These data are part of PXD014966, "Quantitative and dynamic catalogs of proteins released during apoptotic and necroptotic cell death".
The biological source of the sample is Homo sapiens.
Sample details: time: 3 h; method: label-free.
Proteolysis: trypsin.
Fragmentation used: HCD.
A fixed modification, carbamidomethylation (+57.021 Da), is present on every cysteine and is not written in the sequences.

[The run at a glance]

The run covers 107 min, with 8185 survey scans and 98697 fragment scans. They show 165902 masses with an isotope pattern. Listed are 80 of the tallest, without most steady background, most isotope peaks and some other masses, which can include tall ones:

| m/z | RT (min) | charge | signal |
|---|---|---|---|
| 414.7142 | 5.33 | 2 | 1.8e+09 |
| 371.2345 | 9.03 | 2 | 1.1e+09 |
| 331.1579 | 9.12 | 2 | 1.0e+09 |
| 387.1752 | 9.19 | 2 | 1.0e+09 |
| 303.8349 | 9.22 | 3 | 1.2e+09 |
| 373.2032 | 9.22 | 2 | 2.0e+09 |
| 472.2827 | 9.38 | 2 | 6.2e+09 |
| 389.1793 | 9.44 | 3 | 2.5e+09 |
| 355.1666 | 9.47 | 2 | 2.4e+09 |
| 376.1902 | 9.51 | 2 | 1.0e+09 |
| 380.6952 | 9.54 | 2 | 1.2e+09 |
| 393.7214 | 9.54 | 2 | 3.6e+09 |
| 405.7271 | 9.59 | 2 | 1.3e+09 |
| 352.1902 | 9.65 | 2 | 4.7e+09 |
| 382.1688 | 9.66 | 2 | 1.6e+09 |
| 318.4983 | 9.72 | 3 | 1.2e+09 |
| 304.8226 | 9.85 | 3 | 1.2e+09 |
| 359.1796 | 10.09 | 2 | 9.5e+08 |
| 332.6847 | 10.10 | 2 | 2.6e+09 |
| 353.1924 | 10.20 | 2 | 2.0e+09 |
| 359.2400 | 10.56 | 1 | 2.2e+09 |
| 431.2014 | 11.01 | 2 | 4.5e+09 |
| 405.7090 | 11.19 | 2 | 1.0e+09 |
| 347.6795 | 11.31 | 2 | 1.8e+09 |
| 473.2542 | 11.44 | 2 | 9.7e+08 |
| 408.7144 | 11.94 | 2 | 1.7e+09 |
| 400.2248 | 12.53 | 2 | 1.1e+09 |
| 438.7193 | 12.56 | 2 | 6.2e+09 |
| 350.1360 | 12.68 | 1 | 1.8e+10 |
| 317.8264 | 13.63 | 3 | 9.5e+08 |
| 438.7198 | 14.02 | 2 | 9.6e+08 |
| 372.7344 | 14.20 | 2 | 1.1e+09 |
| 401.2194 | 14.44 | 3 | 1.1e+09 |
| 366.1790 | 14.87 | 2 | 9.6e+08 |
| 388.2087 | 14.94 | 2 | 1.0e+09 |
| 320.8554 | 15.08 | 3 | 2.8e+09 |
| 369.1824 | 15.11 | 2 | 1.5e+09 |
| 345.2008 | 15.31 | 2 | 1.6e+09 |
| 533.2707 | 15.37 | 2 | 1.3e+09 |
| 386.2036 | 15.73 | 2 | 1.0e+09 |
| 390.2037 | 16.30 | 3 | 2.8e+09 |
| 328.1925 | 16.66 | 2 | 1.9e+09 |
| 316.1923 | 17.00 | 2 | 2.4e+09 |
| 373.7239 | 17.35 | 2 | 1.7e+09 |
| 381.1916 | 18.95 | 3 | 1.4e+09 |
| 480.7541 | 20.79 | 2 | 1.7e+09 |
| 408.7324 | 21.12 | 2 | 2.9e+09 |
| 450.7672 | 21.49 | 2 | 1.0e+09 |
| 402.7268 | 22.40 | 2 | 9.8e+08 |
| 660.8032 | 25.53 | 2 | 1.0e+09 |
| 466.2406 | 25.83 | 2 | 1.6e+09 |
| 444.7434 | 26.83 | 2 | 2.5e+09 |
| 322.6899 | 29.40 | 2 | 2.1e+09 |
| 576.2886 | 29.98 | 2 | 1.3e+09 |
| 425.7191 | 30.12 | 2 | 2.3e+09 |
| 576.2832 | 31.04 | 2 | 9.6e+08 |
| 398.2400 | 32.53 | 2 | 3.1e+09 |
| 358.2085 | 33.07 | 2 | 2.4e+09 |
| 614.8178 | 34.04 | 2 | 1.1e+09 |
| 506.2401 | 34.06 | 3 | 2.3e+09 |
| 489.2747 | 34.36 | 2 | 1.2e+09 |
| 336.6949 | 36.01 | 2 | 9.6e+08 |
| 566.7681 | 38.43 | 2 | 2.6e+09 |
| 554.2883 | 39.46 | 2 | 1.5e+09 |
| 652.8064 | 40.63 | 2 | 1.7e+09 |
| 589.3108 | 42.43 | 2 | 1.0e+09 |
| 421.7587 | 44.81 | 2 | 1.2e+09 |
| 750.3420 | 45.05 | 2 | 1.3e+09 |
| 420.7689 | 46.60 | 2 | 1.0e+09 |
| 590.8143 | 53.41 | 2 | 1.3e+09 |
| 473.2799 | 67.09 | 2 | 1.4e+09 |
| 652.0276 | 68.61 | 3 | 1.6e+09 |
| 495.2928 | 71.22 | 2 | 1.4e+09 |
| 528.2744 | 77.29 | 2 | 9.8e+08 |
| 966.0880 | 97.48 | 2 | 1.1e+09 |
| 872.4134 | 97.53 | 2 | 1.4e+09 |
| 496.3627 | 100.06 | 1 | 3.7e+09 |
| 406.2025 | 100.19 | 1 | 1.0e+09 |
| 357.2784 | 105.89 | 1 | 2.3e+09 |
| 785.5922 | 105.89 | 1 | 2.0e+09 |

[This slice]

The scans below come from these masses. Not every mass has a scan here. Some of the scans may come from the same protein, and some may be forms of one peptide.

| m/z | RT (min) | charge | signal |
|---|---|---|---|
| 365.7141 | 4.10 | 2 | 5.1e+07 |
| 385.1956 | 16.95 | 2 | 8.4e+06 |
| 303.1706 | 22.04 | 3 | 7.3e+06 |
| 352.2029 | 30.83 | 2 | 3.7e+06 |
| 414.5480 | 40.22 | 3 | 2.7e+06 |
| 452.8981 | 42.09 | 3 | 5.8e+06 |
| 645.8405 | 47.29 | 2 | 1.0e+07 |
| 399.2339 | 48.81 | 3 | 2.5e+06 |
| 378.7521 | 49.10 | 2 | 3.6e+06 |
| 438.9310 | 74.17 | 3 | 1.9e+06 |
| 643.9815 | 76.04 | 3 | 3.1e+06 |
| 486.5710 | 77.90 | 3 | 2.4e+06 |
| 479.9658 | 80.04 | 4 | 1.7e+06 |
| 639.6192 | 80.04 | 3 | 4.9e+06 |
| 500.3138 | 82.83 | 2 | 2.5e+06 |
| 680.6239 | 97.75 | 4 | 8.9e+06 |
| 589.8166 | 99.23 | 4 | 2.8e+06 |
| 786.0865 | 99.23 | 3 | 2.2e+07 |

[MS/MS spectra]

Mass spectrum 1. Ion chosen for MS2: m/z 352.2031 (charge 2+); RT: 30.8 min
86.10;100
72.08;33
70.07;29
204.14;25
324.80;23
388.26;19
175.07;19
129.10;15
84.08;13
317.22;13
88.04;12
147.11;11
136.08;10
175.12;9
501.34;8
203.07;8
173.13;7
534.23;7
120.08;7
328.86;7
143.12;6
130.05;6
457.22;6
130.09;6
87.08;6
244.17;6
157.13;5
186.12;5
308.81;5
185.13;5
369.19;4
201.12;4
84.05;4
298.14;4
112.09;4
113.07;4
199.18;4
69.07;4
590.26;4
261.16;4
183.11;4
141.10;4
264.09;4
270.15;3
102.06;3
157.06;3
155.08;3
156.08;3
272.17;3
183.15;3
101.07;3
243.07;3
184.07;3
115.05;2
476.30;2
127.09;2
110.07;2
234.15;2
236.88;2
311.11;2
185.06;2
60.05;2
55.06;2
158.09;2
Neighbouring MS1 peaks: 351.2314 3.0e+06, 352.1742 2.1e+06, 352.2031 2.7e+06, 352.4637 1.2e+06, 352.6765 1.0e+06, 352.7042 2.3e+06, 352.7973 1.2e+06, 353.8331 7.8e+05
Peak identities: 86.10 -> imm. L/I, 204.14 -> y2, 388.26 -> y4, 175.07 -> a2, 129.10 -> y1-H2O, 84.08 -> imm. K-NH3, 317.22 -> y3, 88.04 -> a1, 147.11 -> y1, 501.34 -> y5, 203.07 -> b2, 173.13 -> int SL-CO, 130.09 -> y1-NH3, 157.13 -> int LA-CO, 186.12 -> y2-H2O, 185.13 -> int LA, 201.12 -> int SL, 298.14 -> b3-H2O, 183.11 -> int SL-H2O, 185.06 -> b2-H2O, 60.05 -> imm. S
Assignment: DSLALGK
Est. probability: 95%
Protein: Phosphatidylinositol 4,5-bisphosphate 3-kinase catalytic subunit delta isoform (PIK3CD, O00329) (or a close relative)

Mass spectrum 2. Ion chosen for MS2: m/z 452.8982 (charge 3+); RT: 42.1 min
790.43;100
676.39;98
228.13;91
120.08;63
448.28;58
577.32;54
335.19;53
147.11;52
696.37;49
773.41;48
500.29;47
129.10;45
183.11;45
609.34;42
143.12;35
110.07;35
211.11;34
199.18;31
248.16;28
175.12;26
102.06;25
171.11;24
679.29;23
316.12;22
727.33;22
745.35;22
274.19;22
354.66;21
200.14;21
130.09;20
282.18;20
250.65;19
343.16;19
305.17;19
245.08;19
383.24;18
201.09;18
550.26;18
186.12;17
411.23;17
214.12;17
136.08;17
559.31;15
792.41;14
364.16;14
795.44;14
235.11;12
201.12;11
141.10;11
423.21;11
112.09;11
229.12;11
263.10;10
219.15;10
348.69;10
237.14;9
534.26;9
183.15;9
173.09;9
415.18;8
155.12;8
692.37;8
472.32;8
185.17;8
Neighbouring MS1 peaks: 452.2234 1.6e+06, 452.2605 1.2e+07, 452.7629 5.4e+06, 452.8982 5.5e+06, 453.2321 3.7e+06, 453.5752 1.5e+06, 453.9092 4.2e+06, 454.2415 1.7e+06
Peak identities: 120.08 -> imm. F, 147.11 -> y1, 696.37 -> y6, 129.10 -> y1-H2O, 609.34 -> y5, 143.12 -> a2, 110.07 -> imm. H, 102.06 -> imm. E, 171.11 -> b2, 316.12 -> int AED, 130.09 -> y1-NH3, 305.17 -> y5^2, 383.24 -> y3, 364.16 -> int PEH, 795.44 -> y7, 348.69 -> y6^2, 415.18 -> b4
Assignment: VAEDFVSPEHVK
Est. probability: 99%
Protein: Lysine-specific demethylase 3B (KDM3B, Q7LBC6) (or a close relative)
Further peaks fit a co-eluting peptide: INVELSTK, charge 2, m/z 452.26; its peaks: 228.13 -> b2, 248.16 -> y2, 335.19 -> y3, 448.28 -> y4, 577.32 -> y5, 676.39 -> y6, 790.43 -> y7

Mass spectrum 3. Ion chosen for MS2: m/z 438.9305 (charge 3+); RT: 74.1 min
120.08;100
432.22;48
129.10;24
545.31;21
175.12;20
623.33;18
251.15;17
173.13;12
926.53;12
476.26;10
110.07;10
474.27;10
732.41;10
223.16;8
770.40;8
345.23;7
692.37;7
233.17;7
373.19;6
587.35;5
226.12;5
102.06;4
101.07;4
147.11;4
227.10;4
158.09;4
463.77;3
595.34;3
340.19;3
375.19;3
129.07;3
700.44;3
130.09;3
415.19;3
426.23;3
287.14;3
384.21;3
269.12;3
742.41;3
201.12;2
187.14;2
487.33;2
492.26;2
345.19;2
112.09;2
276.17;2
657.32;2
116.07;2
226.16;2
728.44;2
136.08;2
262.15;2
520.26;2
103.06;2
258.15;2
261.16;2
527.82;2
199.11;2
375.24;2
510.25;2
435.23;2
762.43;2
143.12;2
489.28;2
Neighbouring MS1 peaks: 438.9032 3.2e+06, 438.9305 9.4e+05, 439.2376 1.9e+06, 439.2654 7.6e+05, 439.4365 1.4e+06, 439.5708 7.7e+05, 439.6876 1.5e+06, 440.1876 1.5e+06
Peak identities: 120.08 -> imm. F, 175.12 -> y1, 926.53 -> y8, 474.27 -> y4, 345.23 -> y3, 233.17 -> a2, 587.35 -> y5, 102.06 -> imm. E, 158.09 -> y1-NH3, 463.77 -> y8^2, 340.19 -> int PEL, 700.44 -> y6, 112.09 -> imm. R-NH3, 728.44 -> b6, 261.16 -> b2, 527.82 -> y9^2
Assignment: IFKPELLEGIR
Est. probability: 99%
Protein: Xaa-Arg dipeptidase (PM20D2, Q8IYS1)

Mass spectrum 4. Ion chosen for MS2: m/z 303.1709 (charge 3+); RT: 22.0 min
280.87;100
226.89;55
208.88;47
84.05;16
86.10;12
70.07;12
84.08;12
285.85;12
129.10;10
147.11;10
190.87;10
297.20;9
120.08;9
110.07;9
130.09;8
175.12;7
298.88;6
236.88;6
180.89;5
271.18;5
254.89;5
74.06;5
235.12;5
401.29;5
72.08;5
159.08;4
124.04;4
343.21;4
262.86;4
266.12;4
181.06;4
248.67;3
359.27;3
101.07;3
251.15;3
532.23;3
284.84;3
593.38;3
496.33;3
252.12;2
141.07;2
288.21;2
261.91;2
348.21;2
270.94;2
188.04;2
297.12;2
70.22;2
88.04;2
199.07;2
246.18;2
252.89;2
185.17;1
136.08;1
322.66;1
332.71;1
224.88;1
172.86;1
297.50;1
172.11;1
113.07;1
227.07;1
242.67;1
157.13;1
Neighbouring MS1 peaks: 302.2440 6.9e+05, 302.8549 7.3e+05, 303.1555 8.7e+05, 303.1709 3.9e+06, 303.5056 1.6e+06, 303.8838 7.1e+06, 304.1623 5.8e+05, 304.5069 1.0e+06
Peak identities: 84.05 -> imm. Q-NH3, 86.10 -> imm. L/I, 70.07 -> imm. P, 84.08 -> imm. K-NH3, 129.10 -> y1-H2O, 147.11 -> y1, 297.20 -> y5^2, 110.07 -> imm. H, 130.09 -> y1-NH3, 74.06 -> y1^2, 72.08 -> imm. V, 266.12 -> b5-H2O^2, 248.67 -> y4^2, 359.27 -> y3, 101.07 -> a1, 593.38 -> y5, 496.33 -> y4, 348.21 -> int PHL, 297.12 -> b3-H2O, 88.04 -> imm. D, 246.18 -> y2, 322.66 -> b6-H2O^2, 332.71 -> y6^2, 227.07 -> b2-NH3
Assignment: QDAPHLVK
Est. probability: 99%
Protein: Ribosomal protein S6 kinase alpha-3 (RPS6KA3, P51812)

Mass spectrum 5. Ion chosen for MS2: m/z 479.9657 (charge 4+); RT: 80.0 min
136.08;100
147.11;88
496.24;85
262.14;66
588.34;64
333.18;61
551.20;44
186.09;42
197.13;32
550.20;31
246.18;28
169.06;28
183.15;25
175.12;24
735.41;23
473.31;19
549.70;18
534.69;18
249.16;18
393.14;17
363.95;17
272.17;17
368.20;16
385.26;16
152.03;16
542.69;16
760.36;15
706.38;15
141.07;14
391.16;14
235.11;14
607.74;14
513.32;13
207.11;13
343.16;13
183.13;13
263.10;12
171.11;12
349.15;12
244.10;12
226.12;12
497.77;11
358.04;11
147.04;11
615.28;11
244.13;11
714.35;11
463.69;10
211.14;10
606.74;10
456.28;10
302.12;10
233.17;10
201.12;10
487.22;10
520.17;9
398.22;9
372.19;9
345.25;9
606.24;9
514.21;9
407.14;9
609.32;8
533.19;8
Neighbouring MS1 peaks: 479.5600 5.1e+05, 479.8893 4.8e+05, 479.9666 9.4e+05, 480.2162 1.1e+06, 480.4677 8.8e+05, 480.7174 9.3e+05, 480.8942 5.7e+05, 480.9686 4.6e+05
Peak identities: 136.08 -> imm. Y, 147.11 -> y1, 496.24 -> y4, 262.14 -> y2, 333.18 -> y3, 186.09 -> b2, 169.06 -> b2-NH3, 183.15 -> int IP-CO, 549.70 -> b9^2, 706.38 -> y6, 235.11 -> int YA, 207.11 -> int YA-CO, 349.15 -> b3, 244.13 -> y2-H2O, 211.14 -> int IP, 606.74 -> b10^2 isotope, 201.12 -> int IS, 606.24 -> b10^2, 609.32 -> y5
Assignment: GQYISPFHDIPIYADK + an iron(III) ion in place of three protons (+52.911 Da) (site open)
Est. probability: 90%
Protein: Inorganic pyrophosphatase (PPA1, Q15181)

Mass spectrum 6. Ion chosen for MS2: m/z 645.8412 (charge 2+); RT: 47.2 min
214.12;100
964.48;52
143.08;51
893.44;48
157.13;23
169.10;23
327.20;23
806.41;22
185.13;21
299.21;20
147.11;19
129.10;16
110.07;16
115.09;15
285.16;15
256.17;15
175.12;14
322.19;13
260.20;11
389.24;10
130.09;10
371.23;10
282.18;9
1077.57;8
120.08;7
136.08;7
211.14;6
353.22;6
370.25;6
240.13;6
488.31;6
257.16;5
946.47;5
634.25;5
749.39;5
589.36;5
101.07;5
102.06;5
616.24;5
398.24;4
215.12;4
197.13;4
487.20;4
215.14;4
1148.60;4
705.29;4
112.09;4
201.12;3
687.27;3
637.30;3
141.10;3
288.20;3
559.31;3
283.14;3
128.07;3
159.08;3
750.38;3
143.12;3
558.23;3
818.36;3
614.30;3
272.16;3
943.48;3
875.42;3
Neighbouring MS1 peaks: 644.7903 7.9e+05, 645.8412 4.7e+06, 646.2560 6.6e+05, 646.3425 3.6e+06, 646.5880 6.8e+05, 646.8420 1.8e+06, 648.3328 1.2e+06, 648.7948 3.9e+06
Peak identities: 214.12 -> b3, 964.48 -> y9, 143.08 -> b2, 893.44 -> y8, 157.13 -> int AL-CO, 327.20 -> b4, 806.41 -> y7, 185.13 -> int AL, 299.21 -> a4, 147.11 -> y1, 129.10 -> y1-H2O, 115.09 -> a2, 256.17 -> int AAL, 260.20 -> y2, 389.24 -> y3, 130.09 -> y1-NH3, 371.23 -> y3-H2O, 1077.57 -> y10, 370.25 -> a5, 488.31 -> y4, 946.47 -> y9-H2O, 749.39 -> y6, 589.36 -> y5, 102.06 -> imm. E, 398.24 -> b5, 215.12 -> b3 isotope, 1148.60 -> y11, 201.12 -> int TV, 159.08 -> int AS, 875.42 -> y8-H2O
Assignment: AAALASGCTVEIK
Est. probability: 99%
Protein: Xaa-Arg dipeptidase (PM20D2, Q8IYS1)

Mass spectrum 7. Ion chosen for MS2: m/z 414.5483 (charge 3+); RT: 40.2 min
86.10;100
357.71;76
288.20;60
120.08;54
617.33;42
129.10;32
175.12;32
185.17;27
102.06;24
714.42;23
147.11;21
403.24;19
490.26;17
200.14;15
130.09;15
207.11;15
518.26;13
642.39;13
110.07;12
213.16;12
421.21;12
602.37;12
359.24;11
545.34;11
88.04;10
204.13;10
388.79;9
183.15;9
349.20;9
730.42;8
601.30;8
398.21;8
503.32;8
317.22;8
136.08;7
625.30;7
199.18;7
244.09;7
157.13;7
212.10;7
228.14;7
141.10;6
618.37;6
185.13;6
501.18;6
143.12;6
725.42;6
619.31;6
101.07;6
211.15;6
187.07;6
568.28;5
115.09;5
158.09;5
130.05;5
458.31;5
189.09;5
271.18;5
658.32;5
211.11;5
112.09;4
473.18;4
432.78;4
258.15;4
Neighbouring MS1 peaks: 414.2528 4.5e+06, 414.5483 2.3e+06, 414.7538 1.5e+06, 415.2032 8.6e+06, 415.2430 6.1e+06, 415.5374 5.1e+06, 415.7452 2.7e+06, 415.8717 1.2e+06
Peak identities: 86.10 -> imm. L/I, 288.20 -> y2, 175.12 -> y1, 102.06 -> imm. E, 642.39 -> y6, 110.07 -> imm. H, 359.24 -> y3, 545.34 -> y5, 501.18 -> b4, 158.09 -> y1-NH3, 458.31 -> y4, 189.09 -> a2, 271.18 -> y2-NH3, 112.09 -> imm. R-NH3, 473.18 -> a4, 258.15 -> int SVA
Assignment: SEM(+15.99)HVPSVALR
Est. probability: 99%
Protein: Phosphatidylinositol 4,5-bisphosphate 3-kinase catalytic subunit delta isoform (PIK3CD, O00329)

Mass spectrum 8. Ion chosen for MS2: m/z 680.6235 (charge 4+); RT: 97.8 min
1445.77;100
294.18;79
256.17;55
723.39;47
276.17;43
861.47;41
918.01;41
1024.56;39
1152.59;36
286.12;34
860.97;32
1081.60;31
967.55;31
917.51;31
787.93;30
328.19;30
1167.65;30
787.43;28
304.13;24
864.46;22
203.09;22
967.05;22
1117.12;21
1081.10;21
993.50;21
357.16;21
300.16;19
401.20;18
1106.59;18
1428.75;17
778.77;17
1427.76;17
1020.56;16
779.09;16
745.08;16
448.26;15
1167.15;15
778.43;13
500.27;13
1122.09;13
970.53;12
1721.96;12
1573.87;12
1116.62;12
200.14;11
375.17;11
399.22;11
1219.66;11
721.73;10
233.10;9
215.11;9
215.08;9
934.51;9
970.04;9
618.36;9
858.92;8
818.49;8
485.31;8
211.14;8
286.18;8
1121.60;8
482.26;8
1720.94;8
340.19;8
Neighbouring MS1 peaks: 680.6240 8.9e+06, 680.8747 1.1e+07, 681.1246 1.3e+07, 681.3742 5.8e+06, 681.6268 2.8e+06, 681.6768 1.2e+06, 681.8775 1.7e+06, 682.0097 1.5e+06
Peak identities: 1445.77 -> y12, 294.18 -> y2, 256.17 -> b3, 723.39 -> y12^2, 276.17 -> y2-H2O, 861.47 -> y14^2 isotope, 918.01 -> y15^2 isotope, 1024.56 -> y17^2, 286.12 -> int AMT-H2O, 860.97 -> y14^2, 1081.60 -> y18^2 isotope, 967.55 -> y16^2 isotope, 917.51 -> y15^2, 787.93 -> y13^2 isotope, 328.19 -> int LDV, 1167.65 -> y20^2 isotope, 787.43 -> y13^2, 304.13 -> int AMT, 864.46 -> y7, 203.09 -> int AM, 967.05 -> y16^2, 1117.12 -> y19^2 isotope, 1081.10 -> y18^2, 993.50 -> y8, 300.16 -> int ALD, 401.20 -> int TALD, 1106.59 -> y9, 1428.75 -> y12-NH3, 1427.76 -> y12-H2O, 1167.15 -> y20^2, 778.43 -> y20^3, 1721.96 -> y14 isotope, 1573.87 -> y13, 1116.62 -> y19^2, 375.17 -> int AMTA, 399.22 -> int ALDV, 1219.66 -> y10, 233.10 -> int MT, 286.18 -> int TAL, 1720.94 -> y14, 340.19 -> int PEL
Assignment: ALAMTALDVIFKPELLEGIREDFK
Est. probability: 99%
Protein: Xaa-Arg dipeptidase (PM20D2, Q8IYS1)

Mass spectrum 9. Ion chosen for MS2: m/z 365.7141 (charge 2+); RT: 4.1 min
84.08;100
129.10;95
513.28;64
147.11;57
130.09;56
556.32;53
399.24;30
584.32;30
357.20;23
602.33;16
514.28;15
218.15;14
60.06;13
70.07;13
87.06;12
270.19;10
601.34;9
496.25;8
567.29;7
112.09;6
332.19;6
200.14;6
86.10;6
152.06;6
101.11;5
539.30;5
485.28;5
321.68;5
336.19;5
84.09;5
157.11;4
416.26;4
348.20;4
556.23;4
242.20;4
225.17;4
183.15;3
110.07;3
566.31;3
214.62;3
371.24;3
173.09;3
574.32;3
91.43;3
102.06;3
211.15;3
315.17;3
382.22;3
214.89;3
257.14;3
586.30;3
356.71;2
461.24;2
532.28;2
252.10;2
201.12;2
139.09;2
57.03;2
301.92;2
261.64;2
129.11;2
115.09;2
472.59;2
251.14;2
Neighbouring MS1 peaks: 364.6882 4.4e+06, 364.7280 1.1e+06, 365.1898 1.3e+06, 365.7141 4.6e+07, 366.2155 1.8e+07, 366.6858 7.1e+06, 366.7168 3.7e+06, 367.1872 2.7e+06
Peak identities: 84.08 -> imm. K-NH3, 129.10 -> y1-H2O, 513.28 -> b5, 147.11 -> y1, 130.09 -> y1-NH3, 556.32 -> a6, 584.32 -> b6, 357.20 -> prec-NH3^2, 218.15 -> y2, 270.19 -> b2, 496.25 -> b5-NH3, 567.29 -> b6-NH3, 112.09 -> imm. R-NH3, 200.14 -> y2-H2O, 86.10 -> imm. L/I, 101.11 -> imm. K, 485.28 -> a5, 242.20 -> a2, 566.31 -> b6-H2O, 574.32 -> y6, 257.14 -> b5^2, 356.71 -> prec-H2O^2, 461.24 -> y5, 201.12 -> y2-NH3, 129.11 -> a1
Assignment: RLGDAAK
Est. probability: 75%
Close rivals: something unlisted (25%)
Protein: E3 ubiquitin-protein ligase RNF130 (RNF130, Q86XS8) (or a close relative), if the peptide is right

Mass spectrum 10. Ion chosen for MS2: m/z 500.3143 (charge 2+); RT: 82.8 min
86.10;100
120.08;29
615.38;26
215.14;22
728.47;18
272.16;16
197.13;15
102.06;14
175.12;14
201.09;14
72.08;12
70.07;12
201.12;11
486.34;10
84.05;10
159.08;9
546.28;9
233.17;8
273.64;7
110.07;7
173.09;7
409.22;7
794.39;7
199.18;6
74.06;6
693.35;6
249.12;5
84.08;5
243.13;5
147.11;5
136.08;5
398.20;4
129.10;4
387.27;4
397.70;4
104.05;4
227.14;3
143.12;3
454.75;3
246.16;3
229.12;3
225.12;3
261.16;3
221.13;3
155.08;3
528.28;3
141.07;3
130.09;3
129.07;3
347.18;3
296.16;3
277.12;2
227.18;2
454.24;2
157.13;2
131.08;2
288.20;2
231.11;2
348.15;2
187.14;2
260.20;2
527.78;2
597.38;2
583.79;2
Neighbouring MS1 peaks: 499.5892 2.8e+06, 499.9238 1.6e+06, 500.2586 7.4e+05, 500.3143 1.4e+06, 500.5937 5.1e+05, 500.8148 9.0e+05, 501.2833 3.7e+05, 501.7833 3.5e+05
Peak identities: 86.10 -> imm. L/I, 615.38 -> y5, 728.47 -> y6, 272.16 -> b3, 102.06 -> imm. E, 175.12 -> y1, 72.08 -> imm. V, 201.12 -> int EV-CO, 486.34 -> y4, 84.05 -> imm. E-H2O, 159.08 -> b2, 199.18 -> int LI-CO, 74.06 -> a1, 387.27 -> y3, 229.12 -> int EV, 141.07 -> b2-H2O, 227.18 -> int LI, 131.08 -> a2, 288.20 -> y2, 597.38 -> y5-H2O
Assignment: TGLIEVVLR
Est. probability: 99%
Protein: Phosphatidylinositol 4,5-bisphosphate 3-kinase catalytic subunit delta isoform (PIK3CD, O00329)
Further peaks fit a co-eluting peptide: ELAEFLTFHYAR, charge 3, m/z 499.59; its peaks: 243.13 -> b2, 246.16 -> y2, 409.22 -> y3, 546.28 -> y4, 693.35 -> y5, 794.39 -> y6

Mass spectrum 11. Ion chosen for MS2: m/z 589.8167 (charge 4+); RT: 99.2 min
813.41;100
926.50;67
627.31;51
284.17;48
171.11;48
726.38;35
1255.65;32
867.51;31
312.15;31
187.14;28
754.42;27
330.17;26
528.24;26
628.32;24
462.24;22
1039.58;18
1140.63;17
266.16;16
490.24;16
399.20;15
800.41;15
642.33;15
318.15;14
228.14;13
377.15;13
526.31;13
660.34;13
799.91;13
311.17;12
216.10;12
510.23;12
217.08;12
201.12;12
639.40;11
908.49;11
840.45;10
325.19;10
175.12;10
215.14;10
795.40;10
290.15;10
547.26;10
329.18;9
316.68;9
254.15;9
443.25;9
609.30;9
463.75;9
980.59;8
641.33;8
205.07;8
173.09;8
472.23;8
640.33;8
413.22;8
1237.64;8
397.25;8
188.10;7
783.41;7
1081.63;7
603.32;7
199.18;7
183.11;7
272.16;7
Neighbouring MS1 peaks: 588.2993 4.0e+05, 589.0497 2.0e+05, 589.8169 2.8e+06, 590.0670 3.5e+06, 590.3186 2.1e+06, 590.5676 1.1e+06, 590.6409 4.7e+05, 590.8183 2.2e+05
Peak identities: 813.41 -> y7, 926.50 -> y8, 627.31 -> y5, 284.17 -> y2, 171.11 -> b2, 726.38 -> y6, 1255.65 -> y11, 312.15 -> int TID-H2O, 187.14 -> int TI-CO, 330.17 -> int TID, 528.24 -> y4, 628.32 -> y11^2, 462.24 -> a5, 1039.58 -> y9, 1140.63 -> y10, 266.16 -> y2-H2O, 490.24 -> b5, 399.20 -> y3, 642.33 -> b7-H2O, 318.15 -> int M(+15.99)GI, 228.14 -> int LN, 377.15 -> int TAM(+15.99)G, 660.34 -> b7, 311.17 -> int LNT-H2O, 216.10 -> int NT, 510.23 -> y4-H2O, 217.08 -> int DT, 201.12 -> int VT, 908.49 -> y8-H2O, 840.45 -> y15-NH3^2, 325.19 -> b4-H2O, 215.14 -> int TI, 795.40 -> y7-H2O, 547.26 -> b6, 329.18 -> int LNT, 254.15 -> b3-H2O, 443.25 -> int IDTL, 609.30 -> y5-H2O, 463.75 -> y8^2, 205.07 -> int M(+15.99)G, 173.09 -> int TA, 472.23 -> b5-H2O, 1237.64 -> y11-H2O, 188.10 -> int NT-CO, 783.41 -> y14-H2O^2, 183.11 -> int VT-H2O, 272.16 -> b3
Assignment: AVTAM(+15.99)GILNTIDTLLSVVEDHK
Est. probability: 99%
Protein: Importin-7 (IPO7, O95373)

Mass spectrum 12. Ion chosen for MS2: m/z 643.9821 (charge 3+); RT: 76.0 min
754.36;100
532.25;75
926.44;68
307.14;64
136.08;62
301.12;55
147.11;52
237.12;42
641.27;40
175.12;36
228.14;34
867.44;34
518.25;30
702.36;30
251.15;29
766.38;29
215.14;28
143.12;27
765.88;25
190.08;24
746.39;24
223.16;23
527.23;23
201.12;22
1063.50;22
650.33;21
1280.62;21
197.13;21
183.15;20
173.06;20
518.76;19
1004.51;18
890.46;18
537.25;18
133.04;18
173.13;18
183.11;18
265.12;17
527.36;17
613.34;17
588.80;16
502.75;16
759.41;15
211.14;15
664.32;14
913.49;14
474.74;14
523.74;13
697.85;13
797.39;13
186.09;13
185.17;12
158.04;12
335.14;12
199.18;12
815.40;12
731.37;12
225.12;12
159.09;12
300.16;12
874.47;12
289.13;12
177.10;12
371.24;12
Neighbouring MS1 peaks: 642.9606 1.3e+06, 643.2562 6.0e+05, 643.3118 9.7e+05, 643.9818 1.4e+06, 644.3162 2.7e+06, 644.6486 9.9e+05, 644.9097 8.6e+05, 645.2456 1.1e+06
Peak identities: 754.36 -> y6, 532.25 -> b9^2, 926.44 -> b8, 307.14 -> y2, 136.08 -> imm. Y, 301.12 -> b3, 147.11 -> y1, 641.27 -> y5, 228.14 -> int QV, 867.44 -> y7, 702.36 -> b12^2, 251.15 -> int HL, 766.38 -> y12^2 isotope, 765.88 -> y12^2, 223.16 -> int HL-CO, 527.23 -> y4, 1063.50 -> b9, 650.33 -> b6, 1280.62 -> y10, 173.06 -> b2, 1004.51 -> y8, 537.25 -> b5, 133.04 -> imm. C(cam), 588.80 -> b10^2, 502.75 -> y8^2, 523.74 -> b9-NH3^2, 797.39 -> b7, 186.09 -> int GQ, 335.14 -> int NGY, 289.13 -> y2-H2O
Assignment: DGQVHLFEHILNGYCK
Est. probability: 99%
Protein: WD repeat-containing protein 43 (WDR43, Q15061)

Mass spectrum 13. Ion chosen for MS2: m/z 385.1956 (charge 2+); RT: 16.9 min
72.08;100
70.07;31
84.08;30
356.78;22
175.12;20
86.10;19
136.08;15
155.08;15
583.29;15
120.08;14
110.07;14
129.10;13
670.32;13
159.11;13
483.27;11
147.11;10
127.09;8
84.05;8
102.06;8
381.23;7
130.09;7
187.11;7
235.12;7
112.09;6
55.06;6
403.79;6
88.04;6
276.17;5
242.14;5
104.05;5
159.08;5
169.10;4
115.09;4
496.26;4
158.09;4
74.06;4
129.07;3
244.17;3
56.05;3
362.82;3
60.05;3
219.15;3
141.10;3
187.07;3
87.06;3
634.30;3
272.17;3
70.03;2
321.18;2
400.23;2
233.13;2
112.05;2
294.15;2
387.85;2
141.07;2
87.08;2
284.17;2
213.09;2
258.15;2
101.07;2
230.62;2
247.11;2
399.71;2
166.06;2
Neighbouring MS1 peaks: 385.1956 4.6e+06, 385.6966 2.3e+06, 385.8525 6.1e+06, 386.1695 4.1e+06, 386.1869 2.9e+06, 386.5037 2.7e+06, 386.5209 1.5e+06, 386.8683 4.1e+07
Peak identities: 72.08 -> imm. V, 175.12 -> y1, 583.29 -> y5, 120.08 -> imm. F, 670.32 -> y6, 159.11 -> a2, 187.11 -> b2, 112.09 -> imm. R-NH3, 169.10 -> b2-H2O, 496.26 -> y4, 158.09 -> y1-NH3, 60.05 -> imm. S
Assignment: VSSSSFR
Est. probability: 95%
Protein: Bifunctional coenzyme A synthase (COASY, Q13057)

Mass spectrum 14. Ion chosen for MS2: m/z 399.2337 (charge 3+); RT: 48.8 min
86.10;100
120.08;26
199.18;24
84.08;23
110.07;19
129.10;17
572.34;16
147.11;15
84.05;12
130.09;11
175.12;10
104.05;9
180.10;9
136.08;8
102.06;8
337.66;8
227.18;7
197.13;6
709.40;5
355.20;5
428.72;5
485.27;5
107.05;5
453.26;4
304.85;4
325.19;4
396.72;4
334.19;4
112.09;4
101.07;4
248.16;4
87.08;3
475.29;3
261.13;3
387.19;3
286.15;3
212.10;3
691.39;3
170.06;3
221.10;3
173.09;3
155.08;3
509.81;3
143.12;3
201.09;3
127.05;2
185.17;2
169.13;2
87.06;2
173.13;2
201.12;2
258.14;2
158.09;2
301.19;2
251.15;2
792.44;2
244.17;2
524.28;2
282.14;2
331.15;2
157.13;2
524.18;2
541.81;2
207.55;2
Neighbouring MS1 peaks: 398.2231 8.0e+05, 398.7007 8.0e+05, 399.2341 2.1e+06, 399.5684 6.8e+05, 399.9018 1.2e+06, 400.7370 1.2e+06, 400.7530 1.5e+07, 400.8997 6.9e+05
Peak identities: 86.10 -> imm. L/I, 199.18 -> a2, 84.08 -> imm. K-NH3, 110.07 -> imm. H, 129.10 -> y1-H2O, 572.34 -> y5, 147.11 -> y1, 130.09 -> y1-NH3, 104.05 -> imm. M, 227.18 -> b2, 709.40 -> y6, 355.20 -> y6^2, 428.72 -> y7^2, 485.27 -> y8^2, 453.26 -> y8-CH4SO^2, 325.19 -> int PNL, 396.72 -> y7-CH4SO^2, 248.16 -> y2, 475.29 -> y4, 261.13 -> int LM(+15.99), 286.15 -> y7^3, 212.10 -> int PN, 691.39 -> y6-H2O, 509.81 -> y9-CH4SO^2, 87.06 -> imm. N, 792.44 -> y7-CH4SO, 541.81 -> y9^2
Assignment: LLLM(+15.99)HPNLTK
Est. probability: 99%
Protein: Transmembrane protein 214 (TMEM214, Q6NUQ4)

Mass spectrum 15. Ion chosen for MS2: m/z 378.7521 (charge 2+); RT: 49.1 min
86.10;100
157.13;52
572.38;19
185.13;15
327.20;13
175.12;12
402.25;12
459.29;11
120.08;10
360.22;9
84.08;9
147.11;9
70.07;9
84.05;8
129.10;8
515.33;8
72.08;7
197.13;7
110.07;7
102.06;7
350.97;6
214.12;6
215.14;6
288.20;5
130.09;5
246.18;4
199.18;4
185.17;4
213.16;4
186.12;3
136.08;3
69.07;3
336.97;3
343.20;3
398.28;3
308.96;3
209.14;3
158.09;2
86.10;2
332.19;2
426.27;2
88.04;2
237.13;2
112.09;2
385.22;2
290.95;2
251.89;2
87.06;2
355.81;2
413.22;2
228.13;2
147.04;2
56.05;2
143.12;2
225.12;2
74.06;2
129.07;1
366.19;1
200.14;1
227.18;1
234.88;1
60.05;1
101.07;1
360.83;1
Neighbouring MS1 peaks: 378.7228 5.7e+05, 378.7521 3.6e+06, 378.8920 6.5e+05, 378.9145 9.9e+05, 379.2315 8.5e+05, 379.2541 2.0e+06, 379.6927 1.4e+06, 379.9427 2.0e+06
Peak identities: 86.10 -> imm. L/I, 157.13 -> a2, 572.38 -> y5, 185.13 -> b2, 327.20 -> int LVN, 459.29 -> y4, 360.22 -> y3, 84.08 -> imm. K-NH3, 147.11 -> y1, 129.10 -> y1-H2O, 72.08 -> imm. V, 214.12 -> int VN, 130.09 -> y1-NH3, 246.18 -> y2, 199.18 -> int LL-CO, 185.17 -> int LV-CO, 213.16 -> int LV, 186.12 -> int VN-CO, 343.20 -> y3-NH3, 426.27 -> int LVNV, 87.06 -> imm. N, 227.18 -> int LL
Assignment: ALLVNVK
Est. probability: 95%
Protein: Phosphatidylinositol 4,5-bisphosphate 3-kinase catalytic subunit delta isoform (PIK3CD, O00329)

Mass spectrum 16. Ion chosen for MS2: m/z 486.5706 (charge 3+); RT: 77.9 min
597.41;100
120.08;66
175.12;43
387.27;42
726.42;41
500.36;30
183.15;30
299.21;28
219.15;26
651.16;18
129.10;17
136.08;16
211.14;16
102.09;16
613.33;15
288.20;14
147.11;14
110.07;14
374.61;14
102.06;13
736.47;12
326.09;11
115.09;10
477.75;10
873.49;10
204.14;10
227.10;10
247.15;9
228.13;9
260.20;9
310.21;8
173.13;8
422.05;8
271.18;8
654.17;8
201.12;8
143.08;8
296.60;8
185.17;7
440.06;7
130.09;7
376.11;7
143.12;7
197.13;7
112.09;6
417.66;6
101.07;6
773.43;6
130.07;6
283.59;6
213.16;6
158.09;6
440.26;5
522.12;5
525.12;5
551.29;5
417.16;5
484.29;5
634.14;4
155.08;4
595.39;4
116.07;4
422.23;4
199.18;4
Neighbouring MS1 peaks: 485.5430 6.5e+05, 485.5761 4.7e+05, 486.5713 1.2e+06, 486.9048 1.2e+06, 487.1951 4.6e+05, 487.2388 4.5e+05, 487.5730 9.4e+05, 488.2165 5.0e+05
Peak identities: 597.41 -> y5, 175.12 -> y1, 387.27 -> y3, 500.36 -> y4, 299.21 -> y5^2, 651.16 -> b5, 288.20 -> y2, 102.06 -> imm. E, 310.21 -> int PIV, 422.05 -> int E(+52.91)QE-H2O, 271.18 -> y2-NH3, 440.06 -> int E(+52.91)QE, 112.09 -> imm. R-NH3, 101.07 -> imm. Q, 158.09 -> y1-NH3, 522.12 -> b4, 634.14 -> b5-NH3
Assignment: NPEQEPIPIVLR and an iron(III) ion in place of three protons (+52.911 Da), position not fixed by the fragments
Est. probability: 90%
Protein: Rho GTPase-activating protein 1 (ARHGAP1, Q07960)

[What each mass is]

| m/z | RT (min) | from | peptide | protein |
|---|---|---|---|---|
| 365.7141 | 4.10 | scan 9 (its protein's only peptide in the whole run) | RLGDAAK (uncertain) | RNF130 (or a close relative), if the peptide is right (rests on one peptide) |
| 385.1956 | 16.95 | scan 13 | VSSSSFR | COASY |
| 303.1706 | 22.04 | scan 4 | QDAPHLVK | RPS6KA3 |
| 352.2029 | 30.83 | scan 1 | DSLALGK | PIK3CD (or a close relative) |
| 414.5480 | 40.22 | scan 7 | SEM(+15.99)HVPSVALR | PIK3CD |
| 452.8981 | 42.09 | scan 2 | VAEDFVSPEHVK | KDM3B (or a close relative) |
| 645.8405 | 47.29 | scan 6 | AAALASGCTVEIK | PM20D2 |
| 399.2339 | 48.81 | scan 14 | LLLM(+15.99)HPNLTK | TMEM214 |
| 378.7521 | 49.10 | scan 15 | ALLVNVK | PIK3CD |
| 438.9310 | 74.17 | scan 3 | IFKPELLEGIR | PM20D2 |
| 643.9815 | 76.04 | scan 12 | DGQVHLFEHILNGYCK | WDR43 |
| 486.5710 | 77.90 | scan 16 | NPEQEPIPIVLR plus an iron(III) ion in place of three protons (+52.911 Da), site not determined | ARHGAP1 |
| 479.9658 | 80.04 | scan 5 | GQYISPFHDIPIYADK + an iron(III) ion in place of three protons (+52.911 Da) (site open) | PPA1 |
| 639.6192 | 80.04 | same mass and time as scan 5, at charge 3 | GQYISPFHDIPIYADK with an iron(III) ion in place of three protons (+52.911 Da) (unlocalised) | PPA1 |
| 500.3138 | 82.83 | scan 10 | TGLIEVVLR | PIK3CD |
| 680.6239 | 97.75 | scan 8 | ALAMTALDVIFKPELLEGIREDFK | PM20D2 |
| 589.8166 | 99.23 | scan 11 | AVTAM(+15.99)GILNTIDTLLSVVEDHK | IPO7 |
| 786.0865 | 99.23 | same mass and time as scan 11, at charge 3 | AVTAM(+15.99)GILNTIDTLLSVVEDHK | IPO7 |

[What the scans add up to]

- Scans 1, 7, 10 and 15: 4 peptides of Phosphatidylinositol 4,5-bisphosphate 3-kinase catalytic subunit delta isoform (PIK3CD, O00329). These scans cover residues 189-195, 653-663, 822-830 and 1000-1006 of its 1044 residues. 1 of the peptides could also come from a close relative.
- Scans 3, 6 and 8: 3 peptides of Xaa-Arg dipeptidase (PM20D2, Q8IYS1). These scans cover residues 296-308 and 400-423 of its 436 residues.